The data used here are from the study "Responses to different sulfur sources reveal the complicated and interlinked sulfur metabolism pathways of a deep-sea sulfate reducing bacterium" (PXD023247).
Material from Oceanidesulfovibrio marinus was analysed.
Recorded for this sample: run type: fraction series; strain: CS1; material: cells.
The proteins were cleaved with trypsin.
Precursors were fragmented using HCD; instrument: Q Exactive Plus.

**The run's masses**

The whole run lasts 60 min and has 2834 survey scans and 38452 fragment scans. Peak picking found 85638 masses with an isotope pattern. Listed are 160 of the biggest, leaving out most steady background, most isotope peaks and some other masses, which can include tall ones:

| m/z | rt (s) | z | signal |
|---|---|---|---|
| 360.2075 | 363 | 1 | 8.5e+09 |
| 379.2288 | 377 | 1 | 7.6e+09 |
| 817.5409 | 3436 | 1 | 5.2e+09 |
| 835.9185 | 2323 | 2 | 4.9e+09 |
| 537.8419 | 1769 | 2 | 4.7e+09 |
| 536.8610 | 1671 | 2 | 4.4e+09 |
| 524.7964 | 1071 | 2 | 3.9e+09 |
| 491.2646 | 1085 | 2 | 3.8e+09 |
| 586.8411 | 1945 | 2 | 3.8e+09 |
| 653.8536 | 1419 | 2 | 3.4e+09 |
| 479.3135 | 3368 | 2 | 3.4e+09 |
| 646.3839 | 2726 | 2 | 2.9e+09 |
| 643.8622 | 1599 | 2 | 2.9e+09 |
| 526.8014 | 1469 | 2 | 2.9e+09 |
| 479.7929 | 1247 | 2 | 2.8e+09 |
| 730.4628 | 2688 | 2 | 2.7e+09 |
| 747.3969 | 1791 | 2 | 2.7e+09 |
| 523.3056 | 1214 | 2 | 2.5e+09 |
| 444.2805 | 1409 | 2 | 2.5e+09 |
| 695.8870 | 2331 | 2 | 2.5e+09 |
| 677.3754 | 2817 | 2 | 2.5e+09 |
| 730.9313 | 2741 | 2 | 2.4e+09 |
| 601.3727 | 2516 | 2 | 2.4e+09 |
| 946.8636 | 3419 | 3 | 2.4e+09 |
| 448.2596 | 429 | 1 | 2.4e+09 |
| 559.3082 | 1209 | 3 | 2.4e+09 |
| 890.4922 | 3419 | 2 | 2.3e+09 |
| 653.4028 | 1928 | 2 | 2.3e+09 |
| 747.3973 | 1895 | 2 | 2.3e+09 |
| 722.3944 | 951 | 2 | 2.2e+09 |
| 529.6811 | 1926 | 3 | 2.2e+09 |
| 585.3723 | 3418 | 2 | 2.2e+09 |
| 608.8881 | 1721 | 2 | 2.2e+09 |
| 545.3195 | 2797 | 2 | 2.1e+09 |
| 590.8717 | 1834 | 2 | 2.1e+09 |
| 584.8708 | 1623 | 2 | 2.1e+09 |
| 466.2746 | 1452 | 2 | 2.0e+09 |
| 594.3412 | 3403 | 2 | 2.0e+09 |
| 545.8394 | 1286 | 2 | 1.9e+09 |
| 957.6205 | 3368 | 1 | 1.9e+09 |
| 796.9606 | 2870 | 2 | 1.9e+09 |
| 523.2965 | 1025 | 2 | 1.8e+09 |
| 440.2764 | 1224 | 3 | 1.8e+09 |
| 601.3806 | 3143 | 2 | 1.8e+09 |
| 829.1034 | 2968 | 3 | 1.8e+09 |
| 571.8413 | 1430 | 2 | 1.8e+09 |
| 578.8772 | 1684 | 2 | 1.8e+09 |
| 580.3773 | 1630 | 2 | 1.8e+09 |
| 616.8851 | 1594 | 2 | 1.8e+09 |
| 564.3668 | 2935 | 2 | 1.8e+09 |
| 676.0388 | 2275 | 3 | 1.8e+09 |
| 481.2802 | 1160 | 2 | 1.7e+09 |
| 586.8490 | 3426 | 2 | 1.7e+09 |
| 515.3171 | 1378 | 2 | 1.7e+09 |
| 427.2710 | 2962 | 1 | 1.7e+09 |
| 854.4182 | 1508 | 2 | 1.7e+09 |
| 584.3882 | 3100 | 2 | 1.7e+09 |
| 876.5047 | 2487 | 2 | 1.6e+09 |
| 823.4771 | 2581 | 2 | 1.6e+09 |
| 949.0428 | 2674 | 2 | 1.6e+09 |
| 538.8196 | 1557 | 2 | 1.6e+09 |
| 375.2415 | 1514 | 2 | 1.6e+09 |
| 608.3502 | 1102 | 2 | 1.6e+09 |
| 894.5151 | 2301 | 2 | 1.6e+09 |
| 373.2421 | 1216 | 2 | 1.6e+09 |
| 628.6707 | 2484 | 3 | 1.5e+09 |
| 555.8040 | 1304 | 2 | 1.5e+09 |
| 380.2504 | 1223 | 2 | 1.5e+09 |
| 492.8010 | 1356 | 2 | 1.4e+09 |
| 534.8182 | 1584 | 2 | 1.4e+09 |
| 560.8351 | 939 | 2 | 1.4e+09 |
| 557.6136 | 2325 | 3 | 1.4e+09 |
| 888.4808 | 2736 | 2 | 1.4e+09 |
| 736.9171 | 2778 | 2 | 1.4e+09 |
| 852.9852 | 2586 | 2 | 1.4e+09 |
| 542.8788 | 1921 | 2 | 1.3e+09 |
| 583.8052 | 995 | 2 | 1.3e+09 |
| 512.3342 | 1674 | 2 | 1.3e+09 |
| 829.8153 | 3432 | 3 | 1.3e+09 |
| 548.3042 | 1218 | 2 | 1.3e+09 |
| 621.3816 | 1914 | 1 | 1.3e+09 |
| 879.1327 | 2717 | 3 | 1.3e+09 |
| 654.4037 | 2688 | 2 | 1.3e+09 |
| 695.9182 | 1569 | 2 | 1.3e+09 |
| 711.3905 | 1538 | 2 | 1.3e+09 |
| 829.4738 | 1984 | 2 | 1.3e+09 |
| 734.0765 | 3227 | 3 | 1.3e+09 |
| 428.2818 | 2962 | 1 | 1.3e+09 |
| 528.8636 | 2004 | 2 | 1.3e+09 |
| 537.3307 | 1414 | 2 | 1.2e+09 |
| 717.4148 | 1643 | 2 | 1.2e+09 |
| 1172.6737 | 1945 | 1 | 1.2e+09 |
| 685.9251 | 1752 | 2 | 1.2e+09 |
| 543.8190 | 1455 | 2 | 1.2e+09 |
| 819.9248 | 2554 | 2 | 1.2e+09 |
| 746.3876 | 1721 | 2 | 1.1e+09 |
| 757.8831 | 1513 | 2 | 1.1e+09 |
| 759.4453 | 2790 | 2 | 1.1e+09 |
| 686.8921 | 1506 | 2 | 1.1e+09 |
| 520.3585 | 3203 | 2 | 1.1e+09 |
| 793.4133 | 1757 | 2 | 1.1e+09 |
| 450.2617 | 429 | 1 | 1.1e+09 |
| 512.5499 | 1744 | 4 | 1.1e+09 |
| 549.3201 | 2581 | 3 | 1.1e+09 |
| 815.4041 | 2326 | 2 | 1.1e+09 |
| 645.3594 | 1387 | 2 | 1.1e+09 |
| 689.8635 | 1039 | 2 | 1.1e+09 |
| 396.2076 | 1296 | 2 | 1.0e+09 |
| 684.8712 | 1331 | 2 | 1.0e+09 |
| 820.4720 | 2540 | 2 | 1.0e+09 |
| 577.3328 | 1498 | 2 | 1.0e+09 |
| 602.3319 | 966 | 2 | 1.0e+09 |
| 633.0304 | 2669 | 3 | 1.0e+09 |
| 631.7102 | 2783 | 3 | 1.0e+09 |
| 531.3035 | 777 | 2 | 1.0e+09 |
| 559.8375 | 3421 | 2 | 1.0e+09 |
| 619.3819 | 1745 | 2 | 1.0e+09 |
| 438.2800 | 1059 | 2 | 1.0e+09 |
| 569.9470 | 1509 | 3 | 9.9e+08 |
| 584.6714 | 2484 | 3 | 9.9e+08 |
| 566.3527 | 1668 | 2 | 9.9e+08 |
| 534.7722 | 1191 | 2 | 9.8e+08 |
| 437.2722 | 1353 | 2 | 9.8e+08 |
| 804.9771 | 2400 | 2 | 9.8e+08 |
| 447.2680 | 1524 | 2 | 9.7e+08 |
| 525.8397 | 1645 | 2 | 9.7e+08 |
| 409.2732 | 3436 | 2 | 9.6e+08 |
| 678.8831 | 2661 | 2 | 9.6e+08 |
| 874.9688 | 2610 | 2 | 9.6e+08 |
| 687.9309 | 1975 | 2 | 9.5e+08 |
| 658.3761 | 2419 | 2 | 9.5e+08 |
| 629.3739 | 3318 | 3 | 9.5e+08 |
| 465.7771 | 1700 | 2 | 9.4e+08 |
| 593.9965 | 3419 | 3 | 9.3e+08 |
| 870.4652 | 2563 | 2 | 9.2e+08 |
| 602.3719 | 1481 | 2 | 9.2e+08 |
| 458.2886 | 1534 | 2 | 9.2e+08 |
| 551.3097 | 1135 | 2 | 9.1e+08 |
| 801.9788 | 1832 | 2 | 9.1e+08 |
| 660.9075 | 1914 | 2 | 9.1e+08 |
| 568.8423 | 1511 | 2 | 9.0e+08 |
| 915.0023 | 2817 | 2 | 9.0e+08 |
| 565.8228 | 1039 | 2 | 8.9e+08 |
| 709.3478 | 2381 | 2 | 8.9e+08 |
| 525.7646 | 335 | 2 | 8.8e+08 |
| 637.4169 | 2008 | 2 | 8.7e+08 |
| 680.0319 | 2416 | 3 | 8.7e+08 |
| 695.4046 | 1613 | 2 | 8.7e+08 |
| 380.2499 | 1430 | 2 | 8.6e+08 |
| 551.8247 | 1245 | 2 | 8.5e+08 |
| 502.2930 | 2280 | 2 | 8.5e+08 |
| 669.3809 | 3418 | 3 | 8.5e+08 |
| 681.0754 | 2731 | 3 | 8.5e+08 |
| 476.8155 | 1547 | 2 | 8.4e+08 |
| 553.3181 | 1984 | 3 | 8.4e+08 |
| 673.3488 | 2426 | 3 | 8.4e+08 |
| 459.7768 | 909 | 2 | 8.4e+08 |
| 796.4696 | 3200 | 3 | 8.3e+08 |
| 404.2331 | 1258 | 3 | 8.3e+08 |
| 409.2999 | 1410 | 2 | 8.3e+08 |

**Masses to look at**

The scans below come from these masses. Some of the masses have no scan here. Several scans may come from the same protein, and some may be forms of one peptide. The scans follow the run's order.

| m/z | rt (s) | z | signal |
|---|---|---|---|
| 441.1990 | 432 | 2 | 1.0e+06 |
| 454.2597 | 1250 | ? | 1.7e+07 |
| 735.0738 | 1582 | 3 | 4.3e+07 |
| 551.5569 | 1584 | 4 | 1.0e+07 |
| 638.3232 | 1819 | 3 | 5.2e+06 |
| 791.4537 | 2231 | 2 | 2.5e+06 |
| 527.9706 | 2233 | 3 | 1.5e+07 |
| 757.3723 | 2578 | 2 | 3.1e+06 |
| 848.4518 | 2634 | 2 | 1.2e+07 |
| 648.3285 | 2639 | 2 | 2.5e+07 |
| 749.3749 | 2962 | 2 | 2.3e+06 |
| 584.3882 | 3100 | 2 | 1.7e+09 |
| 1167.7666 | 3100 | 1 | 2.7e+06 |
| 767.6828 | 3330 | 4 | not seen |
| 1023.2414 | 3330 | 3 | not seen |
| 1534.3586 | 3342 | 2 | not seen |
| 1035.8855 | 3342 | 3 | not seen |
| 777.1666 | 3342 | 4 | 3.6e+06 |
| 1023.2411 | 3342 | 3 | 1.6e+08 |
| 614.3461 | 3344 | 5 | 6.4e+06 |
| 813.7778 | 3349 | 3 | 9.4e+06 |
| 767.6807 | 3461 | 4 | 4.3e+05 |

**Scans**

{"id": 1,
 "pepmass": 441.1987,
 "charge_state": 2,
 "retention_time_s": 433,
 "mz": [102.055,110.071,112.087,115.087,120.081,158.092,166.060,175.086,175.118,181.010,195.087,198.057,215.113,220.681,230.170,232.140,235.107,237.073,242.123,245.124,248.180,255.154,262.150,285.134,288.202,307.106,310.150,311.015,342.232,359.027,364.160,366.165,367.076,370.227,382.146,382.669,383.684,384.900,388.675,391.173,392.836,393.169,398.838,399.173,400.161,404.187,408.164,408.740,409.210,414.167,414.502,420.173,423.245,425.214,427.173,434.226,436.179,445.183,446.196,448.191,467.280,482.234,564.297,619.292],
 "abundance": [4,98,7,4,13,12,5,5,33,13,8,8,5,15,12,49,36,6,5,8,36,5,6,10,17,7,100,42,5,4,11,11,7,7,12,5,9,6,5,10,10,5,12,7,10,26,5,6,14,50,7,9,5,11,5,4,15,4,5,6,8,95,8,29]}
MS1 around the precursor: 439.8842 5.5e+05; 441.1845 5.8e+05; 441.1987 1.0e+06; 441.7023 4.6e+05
What it could be:
* DFHGYSR: 0.99
Assigned peaks: 175.118: y1 | 262.150: y2 | 425.214: y3 | 482.234: y4 | 619.292: y5 | 310.150: y5 2+ | 383.684: y6 2+ | 400.161: b3 | 158.092: y1-NH3 | 245.124: y2-NH3 | 382.146: b3-H2O | 235.107: a2 | 195.087: int HG | 285.134: int FH | 445.183: int HGYS | 110.071: immonium H | 112.087: immonium R-NH3 | 120.081: immonium F

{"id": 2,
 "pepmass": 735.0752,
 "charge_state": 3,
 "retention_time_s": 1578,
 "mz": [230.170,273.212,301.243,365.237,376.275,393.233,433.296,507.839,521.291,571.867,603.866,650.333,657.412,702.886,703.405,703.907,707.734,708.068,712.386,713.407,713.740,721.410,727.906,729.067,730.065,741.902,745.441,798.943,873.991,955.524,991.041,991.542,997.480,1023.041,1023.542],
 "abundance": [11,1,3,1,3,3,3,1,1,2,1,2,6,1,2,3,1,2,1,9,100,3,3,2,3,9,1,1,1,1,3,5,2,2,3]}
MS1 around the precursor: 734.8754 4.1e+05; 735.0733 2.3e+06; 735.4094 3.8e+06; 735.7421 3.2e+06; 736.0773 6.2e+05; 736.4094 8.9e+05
What it could be:
* [TMT6plex]-YQEFAEQK[TMT6plex]PTM[Oxidation]K[TMT6plex]: 0.99
Assigned peaks: 376.275: y1 | 721.410: y4 | 603.866: y6 2+ | 703.907: y8 2+ | 393.233: b1 | 521.291: b2 | 650.333: b3 | 997.480: b6 | 741.902: b8 2+ | 657.412: y4-CH4SO | 703.405: y4-H2O | 571.867: y6-CH4SO 2+ | 365.237: a1 | 713.740: p-CH4SO 3+ | 729.067: p-H2O 3+ | 230.170: tag ion

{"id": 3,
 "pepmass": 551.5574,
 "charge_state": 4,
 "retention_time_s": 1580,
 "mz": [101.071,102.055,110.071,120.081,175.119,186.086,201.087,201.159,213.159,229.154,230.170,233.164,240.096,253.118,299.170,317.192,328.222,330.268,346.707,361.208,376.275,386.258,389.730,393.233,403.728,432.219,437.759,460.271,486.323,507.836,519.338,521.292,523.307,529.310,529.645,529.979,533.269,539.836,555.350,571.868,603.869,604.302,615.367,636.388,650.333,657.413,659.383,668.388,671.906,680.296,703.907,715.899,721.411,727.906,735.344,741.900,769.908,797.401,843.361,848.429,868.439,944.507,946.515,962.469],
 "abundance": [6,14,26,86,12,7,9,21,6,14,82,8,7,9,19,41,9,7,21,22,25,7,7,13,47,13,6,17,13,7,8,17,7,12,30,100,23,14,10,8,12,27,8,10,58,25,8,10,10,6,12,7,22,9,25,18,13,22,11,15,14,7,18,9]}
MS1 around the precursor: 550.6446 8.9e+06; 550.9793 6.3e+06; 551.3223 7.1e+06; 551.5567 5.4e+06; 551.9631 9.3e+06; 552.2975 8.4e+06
The same neutral mass as scan 2, at another charge and at about the same time. Shared peaks include that scan's b1, b2, b3, b8 2+, y1, y4, y6 2+ and y8 2+.
What it could be:
* [TMT6plex]-YQEFAEQK[TMT6plex]PTM[Oxidation]K[TMT6plex]: 0.99
Assigned peaks: 376.275: y1 | 523.307: y2 | 721.411: y4 | 361.208: y4 2+ | 539.836: y5 2+ | 603.869: y6 2+ | 668.388: y7 2+ | 703.907: y8 2+ | 393.233: b1 | 521.292: b2 | 650.333: b3 | 797.401: b4 | 868.439: b5 | 741.900: b8 2+ | 657.413: y4-CH4SO | 507.836: y5-CH4SO 2+ | 571.868: y6-CH4SO 2+ | 636.388: y7-CH4SO 2+ | 659.383: y7-H2O 2+ | 671.906: y8-CH4SO 2+ | 615.367: int EQK[TMT6plex] | 101.071: immonium Q | 102.055: immonium E | 120.081: immonium F | 230.170: tag ion

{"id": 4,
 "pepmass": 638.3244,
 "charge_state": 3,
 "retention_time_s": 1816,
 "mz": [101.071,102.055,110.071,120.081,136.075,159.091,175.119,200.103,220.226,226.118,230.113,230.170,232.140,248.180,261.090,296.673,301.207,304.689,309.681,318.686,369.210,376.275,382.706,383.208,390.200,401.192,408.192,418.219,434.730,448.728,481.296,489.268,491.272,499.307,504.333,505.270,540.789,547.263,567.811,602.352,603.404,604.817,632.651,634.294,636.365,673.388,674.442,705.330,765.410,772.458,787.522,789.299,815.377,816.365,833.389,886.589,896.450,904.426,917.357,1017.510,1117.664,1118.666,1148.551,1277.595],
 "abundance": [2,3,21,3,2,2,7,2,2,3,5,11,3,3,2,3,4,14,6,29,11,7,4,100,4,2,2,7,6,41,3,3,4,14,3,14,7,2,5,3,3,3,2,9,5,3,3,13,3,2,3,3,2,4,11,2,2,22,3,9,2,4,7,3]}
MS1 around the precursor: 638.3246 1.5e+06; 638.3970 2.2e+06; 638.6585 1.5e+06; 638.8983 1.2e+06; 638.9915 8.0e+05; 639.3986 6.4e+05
What it could be:
* [TMT6plex]-APTHEMLAQASEWGR: 0.99
Assigned peaks: 175.119: y1 | 232.140: y2 | 418.219: y3 | 547.263: y4 | 634.294: y5 | 705.330: y6 | 833.389: y7 | 904.426: y8 | 1017.510: y9 | 1148.551: y10 | 1277.595: y11 | 301.207: b1 | 499.307: b3 | 636.365: b4 | 318.686: b4 2+ | 765.410: b5 | 383.208: b5 2+ | 896.450: b6 | 448.728: b6 2+ | 505.270: b7 2+ | 540.789: b8 2+ | 604.817: b9 2+ | 401.192: y3-NH3 | 815.377: y7-H2O | 816.365: y7-NH3 | 408.192: y7-H2O 2+ | 481.296: b3-H2O | 309.681: b4-H2O 2+ | 632.651: p-NH3 3+ | 200.103: int AQ | 261.090: int EM | 101.071: immonium Q | 102.055: immonium E | 110.071: immonium H | 159.091: immonium W | 230.170: tag ion

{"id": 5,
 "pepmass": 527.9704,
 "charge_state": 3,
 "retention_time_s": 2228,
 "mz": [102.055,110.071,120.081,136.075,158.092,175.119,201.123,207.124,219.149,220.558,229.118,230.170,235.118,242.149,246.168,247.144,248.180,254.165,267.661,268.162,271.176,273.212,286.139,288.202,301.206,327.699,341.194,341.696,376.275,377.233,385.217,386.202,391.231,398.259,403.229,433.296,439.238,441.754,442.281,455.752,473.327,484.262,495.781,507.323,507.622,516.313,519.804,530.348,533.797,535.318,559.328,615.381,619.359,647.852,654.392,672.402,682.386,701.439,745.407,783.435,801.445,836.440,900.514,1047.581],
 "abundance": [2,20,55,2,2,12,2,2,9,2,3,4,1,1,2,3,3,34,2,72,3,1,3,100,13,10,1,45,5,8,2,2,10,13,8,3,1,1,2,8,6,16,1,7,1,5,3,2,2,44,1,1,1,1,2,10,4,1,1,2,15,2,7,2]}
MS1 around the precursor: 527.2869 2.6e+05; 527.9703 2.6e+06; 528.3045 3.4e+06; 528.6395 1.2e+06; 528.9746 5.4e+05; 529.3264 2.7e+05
What it could be:
* [TMT6plex]-APHFVEGVIN[Deamidated]LR: 0.99
Assigned peaks: 175.119: y1 | 288.202: y2 | 403.229: y3 | 516.313: y4 | 615.381: y5 | 672.402: y6 | 801.445: y7 | 900.514: y8 | 1047.581: y9 | 301.206: b1 | 398.259: b2 | 535.318: b3 | 268.162: b3 2+ | 682.386: b4 | 341.696: b4 2+ | 391.231: b5 2+ | 455.752: b6 2+ | 484.262: b7 2+ | 533.797: b8 2+ | 647.852: b10 2+ | 158.092: y1-NH3 | 271.176: y2-NH3 | 385.217: y3-H2O | 386.202: y3-NH3 | 783.435: y7-H2O | 441.754: y8-H2O 2+ | 273.212: a1 | 507.323: a3 | 654.392: a4 | 201.123: int VE-CO | 207.124: int PH-CO | 219.149: int FV-CO | 229.118: int VE | 235.118: int PH | 247.144: int FV | 286.139: int VEG | 102.055: immonium E | 110.071: immonium H | 120.081: immonium F | 230.170: tag ion

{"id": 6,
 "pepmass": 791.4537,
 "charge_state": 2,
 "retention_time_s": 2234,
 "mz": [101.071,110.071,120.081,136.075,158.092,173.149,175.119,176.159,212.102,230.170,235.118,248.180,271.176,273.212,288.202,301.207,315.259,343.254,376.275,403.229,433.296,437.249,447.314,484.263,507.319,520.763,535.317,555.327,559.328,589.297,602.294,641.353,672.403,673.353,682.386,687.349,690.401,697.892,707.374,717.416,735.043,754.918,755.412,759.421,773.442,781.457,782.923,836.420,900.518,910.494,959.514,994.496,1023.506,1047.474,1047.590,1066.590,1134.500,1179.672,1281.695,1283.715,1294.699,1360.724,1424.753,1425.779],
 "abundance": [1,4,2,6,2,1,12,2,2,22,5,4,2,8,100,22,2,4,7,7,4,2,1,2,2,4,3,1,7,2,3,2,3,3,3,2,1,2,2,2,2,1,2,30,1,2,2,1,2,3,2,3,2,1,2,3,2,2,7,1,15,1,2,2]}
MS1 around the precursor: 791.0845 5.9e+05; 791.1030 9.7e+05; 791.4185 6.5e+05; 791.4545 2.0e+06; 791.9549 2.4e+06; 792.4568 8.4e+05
The same neutral mass as scan 5, at another charge and at about the same time. Recurring here: scan 5's b4, b7 2+, y1, y2, y3, y6, y8 and y9.
What it could be:
* [TMT6plex]-APHFVEGVIN[Deamidated]LR: 0.99
Assigned peaks: 175.119: y1 | 288.202: y2 | 403.229: y3 | 672.403: y6 | 900.518: y8 | 1047.590: y9 | 1281.695: y11 | 641.353: y11 2+ | 301.207: b1 | 535.317: b3 | 682.386: b4 | 781.457: b5 | 910.494: b6 | 484.263: b7 2+ | 1066.590: b8 | 1179.672: b9 | 1294.699: b10 | 158.092: y1-NH3 | 271.176: y2-NH3 | 273.212: a1 | 507.319: a3 | 235.118: int PH | 110.071: immonium H | 120.081: immonium F | 230.170: tag ion

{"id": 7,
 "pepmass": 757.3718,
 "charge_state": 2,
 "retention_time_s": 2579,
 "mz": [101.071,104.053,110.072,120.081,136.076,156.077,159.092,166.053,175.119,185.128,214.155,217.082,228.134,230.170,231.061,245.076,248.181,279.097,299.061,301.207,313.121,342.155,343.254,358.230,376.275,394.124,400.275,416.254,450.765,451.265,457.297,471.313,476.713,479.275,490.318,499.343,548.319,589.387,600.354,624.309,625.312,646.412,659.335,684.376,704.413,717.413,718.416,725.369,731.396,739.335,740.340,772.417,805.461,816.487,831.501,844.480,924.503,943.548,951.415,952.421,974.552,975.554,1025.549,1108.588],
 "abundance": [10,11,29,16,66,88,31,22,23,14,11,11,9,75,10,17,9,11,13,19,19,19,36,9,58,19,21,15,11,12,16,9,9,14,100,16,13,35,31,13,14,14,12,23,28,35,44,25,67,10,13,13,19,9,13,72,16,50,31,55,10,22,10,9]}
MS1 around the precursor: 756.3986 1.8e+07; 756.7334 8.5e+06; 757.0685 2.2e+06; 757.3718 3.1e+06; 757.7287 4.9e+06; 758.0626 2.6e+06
What it could be:
* [TMT6plex]-AVVFYDTM[Oxidation]WH: 0.99
Assigned peaks: 156.077: y1 | 342.155: y2 | 301.207: b1 | 400.275: b2 | 499.343: b3 | 646.412: b4 | 924.503: b6 | 1025.549: b7 | 1108.588: b8-CH4SO | 725.369: p-CH4SO 2+ | 104.053: immonium M | 110.072: immonium H | 120.081: immonium F | 136.076: immonium Y | 159.092: immonium W | 230.170: tag ion

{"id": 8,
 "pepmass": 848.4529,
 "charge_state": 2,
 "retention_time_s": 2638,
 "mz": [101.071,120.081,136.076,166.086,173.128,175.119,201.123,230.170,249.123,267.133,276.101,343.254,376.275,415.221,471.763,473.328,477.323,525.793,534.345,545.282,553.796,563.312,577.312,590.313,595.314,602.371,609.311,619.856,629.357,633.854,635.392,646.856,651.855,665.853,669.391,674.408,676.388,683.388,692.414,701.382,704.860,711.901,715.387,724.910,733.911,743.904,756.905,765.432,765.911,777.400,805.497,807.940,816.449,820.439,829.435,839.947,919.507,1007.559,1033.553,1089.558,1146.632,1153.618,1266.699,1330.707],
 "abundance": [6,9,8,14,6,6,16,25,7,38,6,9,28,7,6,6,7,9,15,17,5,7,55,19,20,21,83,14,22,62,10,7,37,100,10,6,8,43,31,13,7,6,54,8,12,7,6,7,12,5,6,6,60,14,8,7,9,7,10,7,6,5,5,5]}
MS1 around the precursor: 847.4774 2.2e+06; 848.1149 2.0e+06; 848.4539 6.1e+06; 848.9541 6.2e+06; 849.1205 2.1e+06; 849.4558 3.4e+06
What it could be:
* [TMT6plex]-RQDAELM[Oxidation]QLVTF: 0.99
Assigned peaks: 166.086: y1 | 267.133: y2 | 629.357: b3 | 829.435: b5 | 471.763: b6 2+ | 1089.558: b7 | 545.282: b7 2+ | 609.311: b8 2+ | 1330.707: b9 | 665.853: b9 2+ | 715.387: b10 2+ | 765.911: b11 2+ | 249.123: y2-H2O | 590.313: y5-NH3 | 1153.618: b8-CH4SO | 1266.699: b9-CH4SO | 756.905: b11-H2O 2+ | 816.449: p-CH4SO 2+ | 101.071: immonium Q | 120.081: immonium F | 230.170: tag ion

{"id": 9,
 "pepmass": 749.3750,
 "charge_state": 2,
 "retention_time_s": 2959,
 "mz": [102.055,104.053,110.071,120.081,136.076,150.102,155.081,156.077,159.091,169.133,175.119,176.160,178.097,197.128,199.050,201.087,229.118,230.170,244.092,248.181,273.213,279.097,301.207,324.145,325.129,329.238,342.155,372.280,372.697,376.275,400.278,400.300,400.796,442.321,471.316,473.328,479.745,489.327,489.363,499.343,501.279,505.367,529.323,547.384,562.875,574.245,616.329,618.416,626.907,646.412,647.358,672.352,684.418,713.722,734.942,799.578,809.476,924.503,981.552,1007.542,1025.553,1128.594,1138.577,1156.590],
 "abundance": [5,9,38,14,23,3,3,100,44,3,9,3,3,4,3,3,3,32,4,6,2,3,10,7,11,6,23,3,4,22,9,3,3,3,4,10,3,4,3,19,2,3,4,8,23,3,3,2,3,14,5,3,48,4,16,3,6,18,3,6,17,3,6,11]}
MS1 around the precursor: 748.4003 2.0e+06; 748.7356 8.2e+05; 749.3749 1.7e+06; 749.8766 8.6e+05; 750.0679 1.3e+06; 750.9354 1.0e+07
Against scan 7, this peptide measures about 15.99 Da lighter. Recurring here: scan 7's b1, b2, b3, b4, b6, b7, y1 and y2.
What it could be:
* [TMT6plex]-AVVFYDTMWH: 0.99
Assigned peaks: 156.077: y1 | 342.155: y2 | 574.245: y4 | 301.207: b1 | 400.278: b2 | 499.343: b3 | 646.412: b4 | 809.476: b5 | 924.503: b6 | 1025.553: b7 | 1156.590: b8 | 324.145: y2-H2O | 1007.542: b7-H2O | 1138.577: b8-H2O | 273.213: a1 | 372.280: a2 | 618.416: a4 | 1128.594: a8 | 279.097: int YD | 104.053: immonium M | 110.071: immonium H | 120.081: immonium F | 136.076: immonium Y | 159.091: immonium W | 230.170: tag ion

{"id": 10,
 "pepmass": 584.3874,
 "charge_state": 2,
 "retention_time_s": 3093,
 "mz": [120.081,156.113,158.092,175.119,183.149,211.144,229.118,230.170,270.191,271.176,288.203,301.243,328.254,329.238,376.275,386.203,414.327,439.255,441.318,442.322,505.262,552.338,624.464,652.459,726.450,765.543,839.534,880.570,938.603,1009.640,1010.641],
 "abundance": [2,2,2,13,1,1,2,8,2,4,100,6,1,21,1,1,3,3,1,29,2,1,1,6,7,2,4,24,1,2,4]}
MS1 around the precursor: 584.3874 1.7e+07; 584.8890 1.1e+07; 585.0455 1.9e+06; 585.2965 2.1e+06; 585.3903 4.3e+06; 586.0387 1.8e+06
What it could be:
* [TMT6plex]-VIPIIDLR: 0.99
Assigned peaks: 175.119: y1 | 288.203: y2 | 726.450: y6 | 839.534: y7 | 329.238: b1 | 442.322: b2 | 652.459: b4 | 765.543: b5 | 880.570: b6 | 158.092: y1-NH3 | 270.191: y2-H2O | 271.176: y2-NH3 | 386.203: y3-NH3 | 301.243: a1 | 414.327: a2 | 624.464: a4 | 183.149: int IP-CO | 211.144: int IP | 229.118: int ID | 439.255: int PIID | 552.338: int PIIDL | 230.170: tag ion

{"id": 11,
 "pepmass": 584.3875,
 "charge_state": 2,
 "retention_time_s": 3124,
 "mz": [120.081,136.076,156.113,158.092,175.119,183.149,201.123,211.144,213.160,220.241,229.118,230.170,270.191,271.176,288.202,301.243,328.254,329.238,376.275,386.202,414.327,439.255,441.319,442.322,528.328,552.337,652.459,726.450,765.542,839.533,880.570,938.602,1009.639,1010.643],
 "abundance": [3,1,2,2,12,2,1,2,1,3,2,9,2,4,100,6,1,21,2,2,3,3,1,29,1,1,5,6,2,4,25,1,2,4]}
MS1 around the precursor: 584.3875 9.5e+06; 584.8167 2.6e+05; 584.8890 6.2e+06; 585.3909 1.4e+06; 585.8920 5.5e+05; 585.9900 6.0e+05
The same precursor as scan 10. Recurring here: that scan's b2, b4, b5, b6, y1, y2, y6 and y7.
What it could be:
* [TMT6plex]-VIPIIDLR: 0.99
Assigned peaks: 175.119: y1 | 288.202: y2 | 726.450: y6 | 839.533: y7 | 329.238: b1 | 442.322: b2 | 652.459: b4 | 765.542: b5 | 880.570: b6 | 158.092: y1-NH3 | 270.191: y2-H2O | 271.176: y2-NH3 | 386.202: y3-NH3 | 301.243: a1 | 414.327: a2 | 183.149: int IP-CO | 201.123: int ID-CO | 211.144: int IP | 229.118: int ID | 439.255: int PIID | 552.337: int PIIDL | 230.170: tag ion

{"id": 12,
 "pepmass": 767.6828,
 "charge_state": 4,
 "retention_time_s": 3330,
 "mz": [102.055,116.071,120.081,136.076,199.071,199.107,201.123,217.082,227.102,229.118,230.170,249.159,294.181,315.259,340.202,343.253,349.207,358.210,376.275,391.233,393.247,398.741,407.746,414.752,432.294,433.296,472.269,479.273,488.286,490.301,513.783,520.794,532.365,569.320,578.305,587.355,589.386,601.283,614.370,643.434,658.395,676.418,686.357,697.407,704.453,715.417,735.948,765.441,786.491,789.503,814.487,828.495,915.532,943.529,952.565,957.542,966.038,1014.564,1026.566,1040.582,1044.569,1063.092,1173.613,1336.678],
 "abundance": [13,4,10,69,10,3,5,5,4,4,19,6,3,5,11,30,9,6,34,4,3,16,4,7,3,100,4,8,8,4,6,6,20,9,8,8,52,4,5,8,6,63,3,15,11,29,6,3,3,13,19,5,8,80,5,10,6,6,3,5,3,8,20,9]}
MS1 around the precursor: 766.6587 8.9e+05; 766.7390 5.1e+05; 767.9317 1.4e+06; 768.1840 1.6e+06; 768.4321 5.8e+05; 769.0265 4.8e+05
What it could be:
* [TMT6plex]-IPSSTVEPPPPVVAGLESEYISGVGK[TMT6plex]: 0.99
Assigned peaks: 376.275: y1 | 433.296: y2 | 532.365: y3 | 589.386: y4 | 676.418: y5 | 789.503: y6 | 952.565: y7 | 966.038: y17 2+ | 1014.564: y18 2+ | 1063.092: y19 2+ | 343.253: b1 | 614.370: b4 | 715.417: b5 | 814.487: b6 | 943.529: b7 | 1040.582: b8 | 697.407: b5-H2O | 315.259: a1 | 786.491: a6 | 915.532: a7 | 199.071: int ES-H2O | 199.107: int EP-CO | 201.123: int TV | 217.082: int ES | 227.102: int EP | 229.118: int VE | 294.181: int PPV | 391.233: int PPPV | 393.247: int PPVV | 488.286: int PPPPV | 490.301: int PPPVV | 587.355: int PPPPVV | 601.283: int PSSTVE | 102.055: immonium E | 136.076: immonium Y | 230.170: tag ion

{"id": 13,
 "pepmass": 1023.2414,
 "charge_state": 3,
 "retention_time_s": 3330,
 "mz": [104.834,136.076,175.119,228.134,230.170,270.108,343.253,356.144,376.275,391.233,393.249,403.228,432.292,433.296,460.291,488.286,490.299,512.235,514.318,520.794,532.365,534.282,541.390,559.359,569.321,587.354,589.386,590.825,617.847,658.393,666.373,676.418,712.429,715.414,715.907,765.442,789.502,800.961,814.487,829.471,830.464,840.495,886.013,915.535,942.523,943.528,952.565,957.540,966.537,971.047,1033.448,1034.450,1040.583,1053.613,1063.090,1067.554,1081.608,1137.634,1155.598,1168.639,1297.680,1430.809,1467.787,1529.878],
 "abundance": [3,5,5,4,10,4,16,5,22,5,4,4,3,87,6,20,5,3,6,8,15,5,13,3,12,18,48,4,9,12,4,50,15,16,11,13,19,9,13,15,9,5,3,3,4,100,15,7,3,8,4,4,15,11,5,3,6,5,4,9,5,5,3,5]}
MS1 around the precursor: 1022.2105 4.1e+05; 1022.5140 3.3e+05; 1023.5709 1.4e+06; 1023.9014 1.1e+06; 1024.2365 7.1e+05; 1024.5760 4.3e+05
The same neutral mass as scan 12, at another charge and at about the same time. Shared peaks include that scan's y1, y2, y3, y4, y5, y6, y7 and y19 2+.
What it could be:
* [TMT6plex]-IPSSTVEPPPPVVAGLESEYISGVGK[TMT6plex]: 0.99
Assigned peaks: 376.275: y1 | 433.296: y2 | 532.365: y3 | 589.386: y4 | 676.418: y5 | 789.502: y6 | 952.565: y7 | 1081.608: y8 | 1168.639: y9 | 1297.680: y10 | 1467.787: y12 | 1063.090: y19 2+ | 343.253: b1 | 715.414: b5 | 814.487: b6 | 943.528: b7 | 1040.583: b8 | 1137.634: b9 | 1430.809: b12 | 1529.878: b13 | 915.535: a7 | 228.134: int VAG | 391.233: int PPPV | 393.249: int PPVV | 488.286: int PPPPV | 490.299: int PPPVV | 587.354: int PPPPVV | 136.076: immonium Y | 230.170: tag ion

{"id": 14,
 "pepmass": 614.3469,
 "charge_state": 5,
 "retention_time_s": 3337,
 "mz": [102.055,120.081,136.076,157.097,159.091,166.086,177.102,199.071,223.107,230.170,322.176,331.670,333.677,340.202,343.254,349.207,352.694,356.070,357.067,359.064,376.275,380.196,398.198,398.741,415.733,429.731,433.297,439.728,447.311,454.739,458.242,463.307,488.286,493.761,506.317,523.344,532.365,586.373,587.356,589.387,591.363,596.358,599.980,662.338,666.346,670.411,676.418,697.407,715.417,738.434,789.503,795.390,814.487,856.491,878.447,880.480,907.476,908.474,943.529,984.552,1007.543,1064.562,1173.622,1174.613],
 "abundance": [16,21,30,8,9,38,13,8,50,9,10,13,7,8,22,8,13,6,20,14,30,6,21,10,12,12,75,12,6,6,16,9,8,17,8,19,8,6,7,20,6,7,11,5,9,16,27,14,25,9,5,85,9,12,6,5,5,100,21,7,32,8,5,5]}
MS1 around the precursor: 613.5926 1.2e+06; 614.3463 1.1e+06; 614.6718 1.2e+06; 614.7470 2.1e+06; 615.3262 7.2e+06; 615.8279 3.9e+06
Same neutral mass as scan 12, at another charge and at about the same time. Recurring here: that scan's b6, b7, y1, y2, y3, y4, y5 and y6.
What it could be:
* [TMT6plex]-IPSSTVEPPPPVVAGLESEYISGVGK[TMT6plex]: 0.90
Assigned peaks: 376.275: y1 | 433.297: y2 | 532.365: y3 | 589.387: y4 | 676.418: y5 | 789.503: y6 | 343.254: b1 | 715.417: b5 | 814.487: b6 | 943.529: b7 | 596.358: b4-H2O | 697.407: b5-H2O | 488.286: int PPPPV | 587.356: int PPPPVV | 102.055: immonium E | 136.076: immonium Y | 230.170: tag ion

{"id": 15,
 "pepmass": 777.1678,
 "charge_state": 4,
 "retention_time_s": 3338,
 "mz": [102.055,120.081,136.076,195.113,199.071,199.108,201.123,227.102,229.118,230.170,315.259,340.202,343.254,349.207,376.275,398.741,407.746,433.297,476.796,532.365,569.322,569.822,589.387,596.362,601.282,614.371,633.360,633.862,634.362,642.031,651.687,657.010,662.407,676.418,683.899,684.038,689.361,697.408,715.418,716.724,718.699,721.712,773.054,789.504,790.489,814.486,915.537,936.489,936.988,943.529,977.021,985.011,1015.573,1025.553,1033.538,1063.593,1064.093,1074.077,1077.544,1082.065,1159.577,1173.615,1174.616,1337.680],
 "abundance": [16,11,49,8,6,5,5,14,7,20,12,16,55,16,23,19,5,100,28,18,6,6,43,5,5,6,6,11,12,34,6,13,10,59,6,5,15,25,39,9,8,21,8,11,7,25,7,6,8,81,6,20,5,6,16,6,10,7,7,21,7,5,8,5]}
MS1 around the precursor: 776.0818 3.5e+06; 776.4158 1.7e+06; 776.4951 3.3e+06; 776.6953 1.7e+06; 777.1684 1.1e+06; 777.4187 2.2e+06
Compared with scan 13, the neutral mass is about 37.94 Da heavier. The peaks in common include that scan's b6, b7, y1, y2, y3, y4, y5 and y6. Shifted by that mass, divided by the ion's charge: scan 13's y19 2+ to 1082.065.
What it could be:
* [TMT6plex]-IPSSTVEPPPPVVAGLESEYISGVGK[TMT6plex] plus a calcium ion in place of two protons (+37.947 Da), site not determined: 0.90
Assigned peaks: 376.275: y1 | 433.297: y2 | 532.365: y3 | 589.387: y4 | 676.418: y5 | 789.504: y6 | 936.489: y16 2+ | 985.011: y17 2+ | 1033.538: y18 2+ | 1082.065: y19 2+ | 343.254: b1 | 614.371: b4 | 715.418: b5 | 814.486: b6 | 943.529: b7 | 1063.593: y8-H2O | 596.362: b4-H2O | 697.408: b5-H2O | 315.259: a1 | 915.537: a7 | 195.113: int PP | 199.108: int EP-CO | 201.123: int TV | 227.102: int EP | 229.118: int VE | 601.282: int PSSTVE | 102.055: immonium E | 136.076: immonium Y | 230.170: tag ion | 936.988: y16 2+ 13C

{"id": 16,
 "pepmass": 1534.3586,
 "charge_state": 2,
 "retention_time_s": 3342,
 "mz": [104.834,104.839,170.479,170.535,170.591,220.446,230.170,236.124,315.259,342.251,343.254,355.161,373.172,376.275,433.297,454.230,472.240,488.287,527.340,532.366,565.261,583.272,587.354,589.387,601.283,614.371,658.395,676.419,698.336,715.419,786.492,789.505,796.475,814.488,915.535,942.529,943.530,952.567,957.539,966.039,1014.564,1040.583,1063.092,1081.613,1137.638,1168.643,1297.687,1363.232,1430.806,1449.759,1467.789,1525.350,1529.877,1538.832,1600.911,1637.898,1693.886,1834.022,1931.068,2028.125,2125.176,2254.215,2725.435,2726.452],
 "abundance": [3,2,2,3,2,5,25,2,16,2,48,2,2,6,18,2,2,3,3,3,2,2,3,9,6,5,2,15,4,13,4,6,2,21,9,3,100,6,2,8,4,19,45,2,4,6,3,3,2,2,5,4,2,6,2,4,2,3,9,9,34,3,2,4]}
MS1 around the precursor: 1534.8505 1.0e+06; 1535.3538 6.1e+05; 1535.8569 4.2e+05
The same neutral mass as scan 13, at another charge and at about the same time. Recurring here: scan 13's y5, y6, y7, y8, y9, y10, y12 and y19 2+.
What it could be:
* [TMT6plex]-IPSSTVEPPPPVVAGLESEYISGVGK[TMT6plex]: 0.99
Assigned peaks: 376.275: y1 | 433.297: y2 | 532.366: y3 | 589.387: y4 | 676.419: y5 | 789.505: y6 | 952.567: y7 | 1081.613: y8 | 1168.643: y9 | 1297.687: y10 | 1467.789: y12 | 1538.832: y13 | 1637.898: y14 | 1834.022: y16 | 1931.068: y17 | 966.039: y17 2+ | 2028.125: y18 | 1014.564: y18 2+ | 2125.176: y19 | 1063.092: y19 2+ | 2254.215: y20 | 2725.435: y25 | 1363.232: y25 2+ | 343.254: b1 | 527.340: b3 | 614.371: b4 | 715.419: b5 | 814.488: b6 | 943.530: b7 | 1040.583: b8 | 1137.638: b9 | 1430.806: b12 | 1529.877: b13 | 1600.911: b14 | 796.475: b6-H2O | 315.259: a1 | 786.492: a6 | 915.535: a7 | 1525.350: p-H2O 2+ | 373.172: int PSST | 472.240: int PSSTV | 488.287: int PPPPV | 587.354: int PPPPVV | 601.283: int PSSTVE | 230.170: tag ion | 2726.452: y25 13C

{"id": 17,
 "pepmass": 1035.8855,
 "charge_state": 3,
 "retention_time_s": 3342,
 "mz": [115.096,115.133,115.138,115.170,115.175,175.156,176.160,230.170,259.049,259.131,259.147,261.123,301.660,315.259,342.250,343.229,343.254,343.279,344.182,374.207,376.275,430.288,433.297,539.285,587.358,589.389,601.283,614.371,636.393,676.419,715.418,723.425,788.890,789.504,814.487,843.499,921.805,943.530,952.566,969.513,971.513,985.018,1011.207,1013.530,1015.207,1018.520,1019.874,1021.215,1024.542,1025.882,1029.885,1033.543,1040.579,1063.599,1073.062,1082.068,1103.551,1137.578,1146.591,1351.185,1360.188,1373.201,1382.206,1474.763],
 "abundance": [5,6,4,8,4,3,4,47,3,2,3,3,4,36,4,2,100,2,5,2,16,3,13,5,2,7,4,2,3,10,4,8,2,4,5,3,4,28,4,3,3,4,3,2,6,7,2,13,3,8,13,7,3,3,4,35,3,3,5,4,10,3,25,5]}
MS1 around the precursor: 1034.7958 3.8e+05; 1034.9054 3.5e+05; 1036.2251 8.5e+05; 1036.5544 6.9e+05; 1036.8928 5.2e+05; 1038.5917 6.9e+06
The same neutral mass as scan 15, in a different charge state and at about the same time. Recurring here: scan 15's y1, y2, y4, y5, y6, y17 2+, y18 2+ and y19 2+.
What it could be:
* [TMT6plex]-IPSSTVEPPPPVVAGLESEYISGVGK[TMT6plex] plus a calcium ion in place of two protons (+37.947 Da), site not determined: 0.90
Assigned peaks: 376.275: y1 | 433.297: y2 | 589.389: y4 | 676.419: y5 | 789.504: y6 | 952.566: y7 | 788.890: y13 2+ | 985.018: y17 2+ | 1033.543: y18 2+ | 1082.068: y19 2+ | 1146.591: y20 2+ | 1382.206: y25 2+ | 921.805: y25 3+ | 343.254: b1 | 614.371: b4 | 715.418: b5 | 814.487: b6 | 943.530: b7 | 1040.579: b8 | 1063.599: y8-H2O | 1073.062: y19-H2O 2+ | 1137.578: y20-H2O 2+ | 1373.201: y25-H2O 2+ | 315.259: a1 | 1029.885: p-H2O 3+ | 587.358: int PPPPVV | 601.283: int PSSTVE | 230.170: tag ion

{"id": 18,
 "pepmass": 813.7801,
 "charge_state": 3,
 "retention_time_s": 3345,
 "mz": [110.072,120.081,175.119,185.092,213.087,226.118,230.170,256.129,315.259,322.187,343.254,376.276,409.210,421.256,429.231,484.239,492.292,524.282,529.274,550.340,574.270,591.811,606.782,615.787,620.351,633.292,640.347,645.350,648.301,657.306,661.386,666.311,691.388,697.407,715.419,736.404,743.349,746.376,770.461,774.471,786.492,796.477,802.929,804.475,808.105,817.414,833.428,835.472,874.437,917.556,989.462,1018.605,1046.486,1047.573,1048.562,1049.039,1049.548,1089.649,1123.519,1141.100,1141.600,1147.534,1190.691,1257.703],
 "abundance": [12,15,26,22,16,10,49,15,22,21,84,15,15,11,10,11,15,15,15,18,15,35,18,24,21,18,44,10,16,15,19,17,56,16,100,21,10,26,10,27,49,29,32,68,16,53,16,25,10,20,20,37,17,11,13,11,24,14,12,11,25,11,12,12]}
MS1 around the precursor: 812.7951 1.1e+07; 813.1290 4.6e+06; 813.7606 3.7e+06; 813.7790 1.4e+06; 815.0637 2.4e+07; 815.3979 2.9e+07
What it could be: not identified

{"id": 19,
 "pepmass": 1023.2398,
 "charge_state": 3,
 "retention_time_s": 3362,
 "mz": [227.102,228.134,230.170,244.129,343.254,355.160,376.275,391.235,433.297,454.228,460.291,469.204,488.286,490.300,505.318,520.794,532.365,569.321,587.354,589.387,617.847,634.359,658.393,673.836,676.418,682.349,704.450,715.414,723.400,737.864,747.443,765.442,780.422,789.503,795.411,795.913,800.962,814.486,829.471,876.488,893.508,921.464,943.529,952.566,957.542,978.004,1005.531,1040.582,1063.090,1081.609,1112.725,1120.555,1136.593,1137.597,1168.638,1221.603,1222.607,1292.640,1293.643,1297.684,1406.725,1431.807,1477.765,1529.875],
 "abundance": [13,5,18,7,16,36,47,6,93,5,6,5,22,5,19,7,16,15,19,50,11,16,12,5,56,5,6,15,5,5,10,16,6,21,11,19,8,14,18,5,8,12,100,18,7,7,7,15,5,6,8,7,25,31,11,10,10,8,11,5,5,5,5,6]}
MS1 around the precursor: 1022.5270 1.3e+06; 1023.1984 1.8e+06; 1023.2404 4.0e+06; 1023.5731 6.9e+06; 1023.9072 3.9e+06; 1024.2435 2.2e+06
Same neutral mass as scan 14, in a different charge state and at about the same time. Shared peaks include that scan's b6, b7, y1, y2, y3, y4, y5 and y6.
What it could be:
* [TMT6plex]-IPSSTVEPPPPVVAGLESEYISGVGK[TMT6plex]: 0.99
Assigned peaks: 376.275: y1 | 433.297: y2 | 532.365: y3 | 589.387: y4 | 676.418: y5 | 789.503: y6 | 952.566: y7 | 1081.609: y8 | 1168.638: y9 | 1297.684: y10 | 1063.090: y19 2+ | 343.254: b1 | 715.414: b5 | 814.486: b6 | 943.529: b7 | 1040.582: b8 | 1529.875: b13 | 227.102: int EP | 228.134: int VAG | 244.129: int SGV | 391.235: int PPPV | 488.286: int PPPPV | 490.300: int PPPVV | 587.354: int PPPPVV | 230.170: tag ion

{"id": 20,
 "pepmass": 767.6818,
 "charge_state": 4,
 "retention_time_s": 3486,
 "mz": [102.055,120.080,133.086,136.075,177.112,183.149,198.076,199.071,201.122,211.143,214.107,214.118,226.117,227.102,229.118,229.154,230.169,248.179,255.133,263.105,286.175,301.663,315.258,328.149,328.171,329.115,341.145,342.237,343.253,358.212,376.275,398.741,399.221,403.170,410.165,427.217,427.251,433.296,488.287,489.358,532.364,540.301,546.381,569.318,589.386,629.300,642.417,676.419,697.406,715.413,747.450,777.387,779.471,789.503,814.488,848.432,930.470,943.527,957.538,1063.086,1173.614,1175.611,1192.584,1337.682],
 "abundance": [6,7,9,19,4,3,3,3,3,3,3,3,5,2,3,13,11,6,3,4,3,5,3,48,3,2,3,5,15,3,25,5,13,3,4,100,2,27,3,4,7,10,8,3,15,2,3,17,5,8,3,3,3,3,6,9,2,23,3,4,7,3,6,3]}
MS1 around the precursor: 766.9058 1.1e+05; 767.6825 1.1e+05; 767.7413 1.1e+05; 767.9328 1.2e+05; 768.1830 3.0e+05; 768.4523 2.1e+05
Same neutral mass as scan 14, at another charge, but 2 min later. Recurring here: scan 14's b6, b7, y1, y2, y3, y4, y5 and y6.
What it could be:
* [TMT6plex]-IPSSTVEPPPPVVAGLESEYISGVGK[TMT6plex]: 0.90
Assigned peaks: 376.275: y1 | 433.296: y2 | 532.364: y3 | 589.386: y4 | 676.419: y5 | 789.503: y6 | 1063.086: y19 2+ | 343.253: b1 | 715.413: b5 | 814.488: b6 | 943.527: b7 | 697.406: b5-H2O | 315.258: a1 | 214.118: int GVG | 427.217: int TVEP | 488.287: int PPPPV | 102.055: immonium E | 136.075: immonium Y | 230.169: tag ion

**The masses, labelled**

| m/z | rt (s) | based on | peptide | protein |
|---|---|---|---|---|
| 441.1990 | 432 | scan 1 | DFHGYSR | FprA family A-type flavoprotein (A0A6P1ZEH7) |
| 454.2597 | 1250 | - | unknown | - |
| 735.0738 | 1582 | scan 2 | [TMT6plex]-YQEFAEQK[TMT6plex]PTM[Oxidation]K[TMT6plex] | FprA family A-type flavoprotein (A0A6P1ZEH7) |
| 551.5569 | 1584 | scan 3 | [TMT6plex]-YQEFAEQK[TMT6plex]PTM[Oxidation]K[TMT6plex] | FprA family A-type flavoprotein (A0A6P1ZEH7) |
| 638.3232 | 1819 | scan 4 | [TMT6plex]-APTHEMLAQASEWGR | FprA family A-type flavoprotein (A0A6P1ZEH7) |
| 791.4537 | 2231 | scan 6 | [TMT6plex]-APHFVEGVIN[Deamidated]LR | Chemotaxis protein CheW (A0A6P1ZIQ1) |
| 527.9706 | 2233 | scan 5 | [TMT6plex]-APHFVEGVIN[Deamidated]LR | Chemotaxis protein CheW (A0A6P1ZIQ1) |
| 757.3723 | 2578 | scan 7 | [TMT6plex]-AVVFYDTM[Oxidation]WH | FprA family A-type flavoprotein (A0A6P1ZEH7) |
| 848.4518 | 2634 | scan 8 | [TMT6plex]-RQDAELM[Oxidation]QLVTF | Chemotaxis protein CheW (A0A6P1ZIQ1) |
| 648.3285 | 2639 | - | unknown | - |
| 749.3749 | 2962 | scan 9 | [TMT6plex]-AVVFYDTMWH | FprA family A-type flavoprotein (A0A6P1ZEH7) |
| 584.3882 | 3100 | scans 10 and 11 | [TMT6plex]-VIPIIDLR | Chemotaxis protein CheW (A0A6P1ZIQ1) |
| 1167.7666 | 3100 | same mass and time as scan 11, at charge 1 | [TMT6plex]-VIPIIDLR | Chemotaxis protein CheW (A0A6P1ZIQ1) |
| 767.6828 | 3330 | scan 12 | [TMT6plex]-IPSSTVEPPPPVVAGLESEYISGVGK[TMT6plex] | Chemotaxis protein CheW (A0A6P1ZIQ1) |
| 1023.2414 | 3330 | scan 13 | [TMT6plex]-IPSSTVEPPPPVVAGLESEYISGVGK[TMT6plex] | Chemotaxis protein CheW (A0A6P1ZIQ1) |
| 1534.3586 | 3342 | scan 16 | [TMT6plex]-IPSSTVEPPPPVVAGLESEYISGVGK[TMT6plex] | Chemotaxis protein CheW (A0A6P1ZIQ1) |
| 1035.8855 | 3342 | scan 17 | [TMT6plex]-IPSSTVEPPPPVVAGLESEYISGVGK[TMT6plex] plus a calcium ion in place of two protons (+37.947 Da), site not determined | Chemotaxis protein CheW (A0A6P1ZIQ1) |
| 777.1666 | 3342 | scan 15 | [TMT6plex]-IPSSTVEPPPPVVAGLESEYISGVGK[TMT6plex] + a calcium ion in place of two protons (+37.947 Da) (site open) | Chemotaxis protein CheW (A0A6P1ZIQ1) |
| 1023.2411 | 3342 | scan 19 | [TMT6plex]-IPSSTVEPPPPVVAGLESEYISGVGK[TMT6plex] | Chemotaxis protein CheW (A0A6P1ZIQ1) |
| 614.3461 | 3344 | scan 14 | [TMT6plex]-IPSSTVEPPPPVVAGLESEYISGVGK[TMT6plex] | Chemotaxis protein CheW (A0A6P1ZIQ1) |
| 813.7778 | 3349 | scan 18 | unknown | - |
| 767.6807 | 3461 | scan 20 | [TMT6plex]-IPSSTVEPPPPVVAGLESEYISGVGK[TMT6plex] | Chemotaxis protein CheW (A0A6P1ZIQ1) |

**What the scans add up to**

- Scans 1, 2, 3, 4, 7 and 9: 4 peptides of FprA family A-type flavoprotein (DQK91_13865, A0A6P1ZEH7). These scans cover residues 22-28, 244-265 and 377-391 of its 403 residues.
- Scans 5, 6, 8, 10, 11, 12, 13, 14, 15, 16, 17, 19 and 20: 4 peptides of Chemotaxis protein CheW (DQK91_06720, A0A6P1ZIQ1). These scans cover residues 8-19, 48-59, 62-69 and 108-133 of its 159 residues.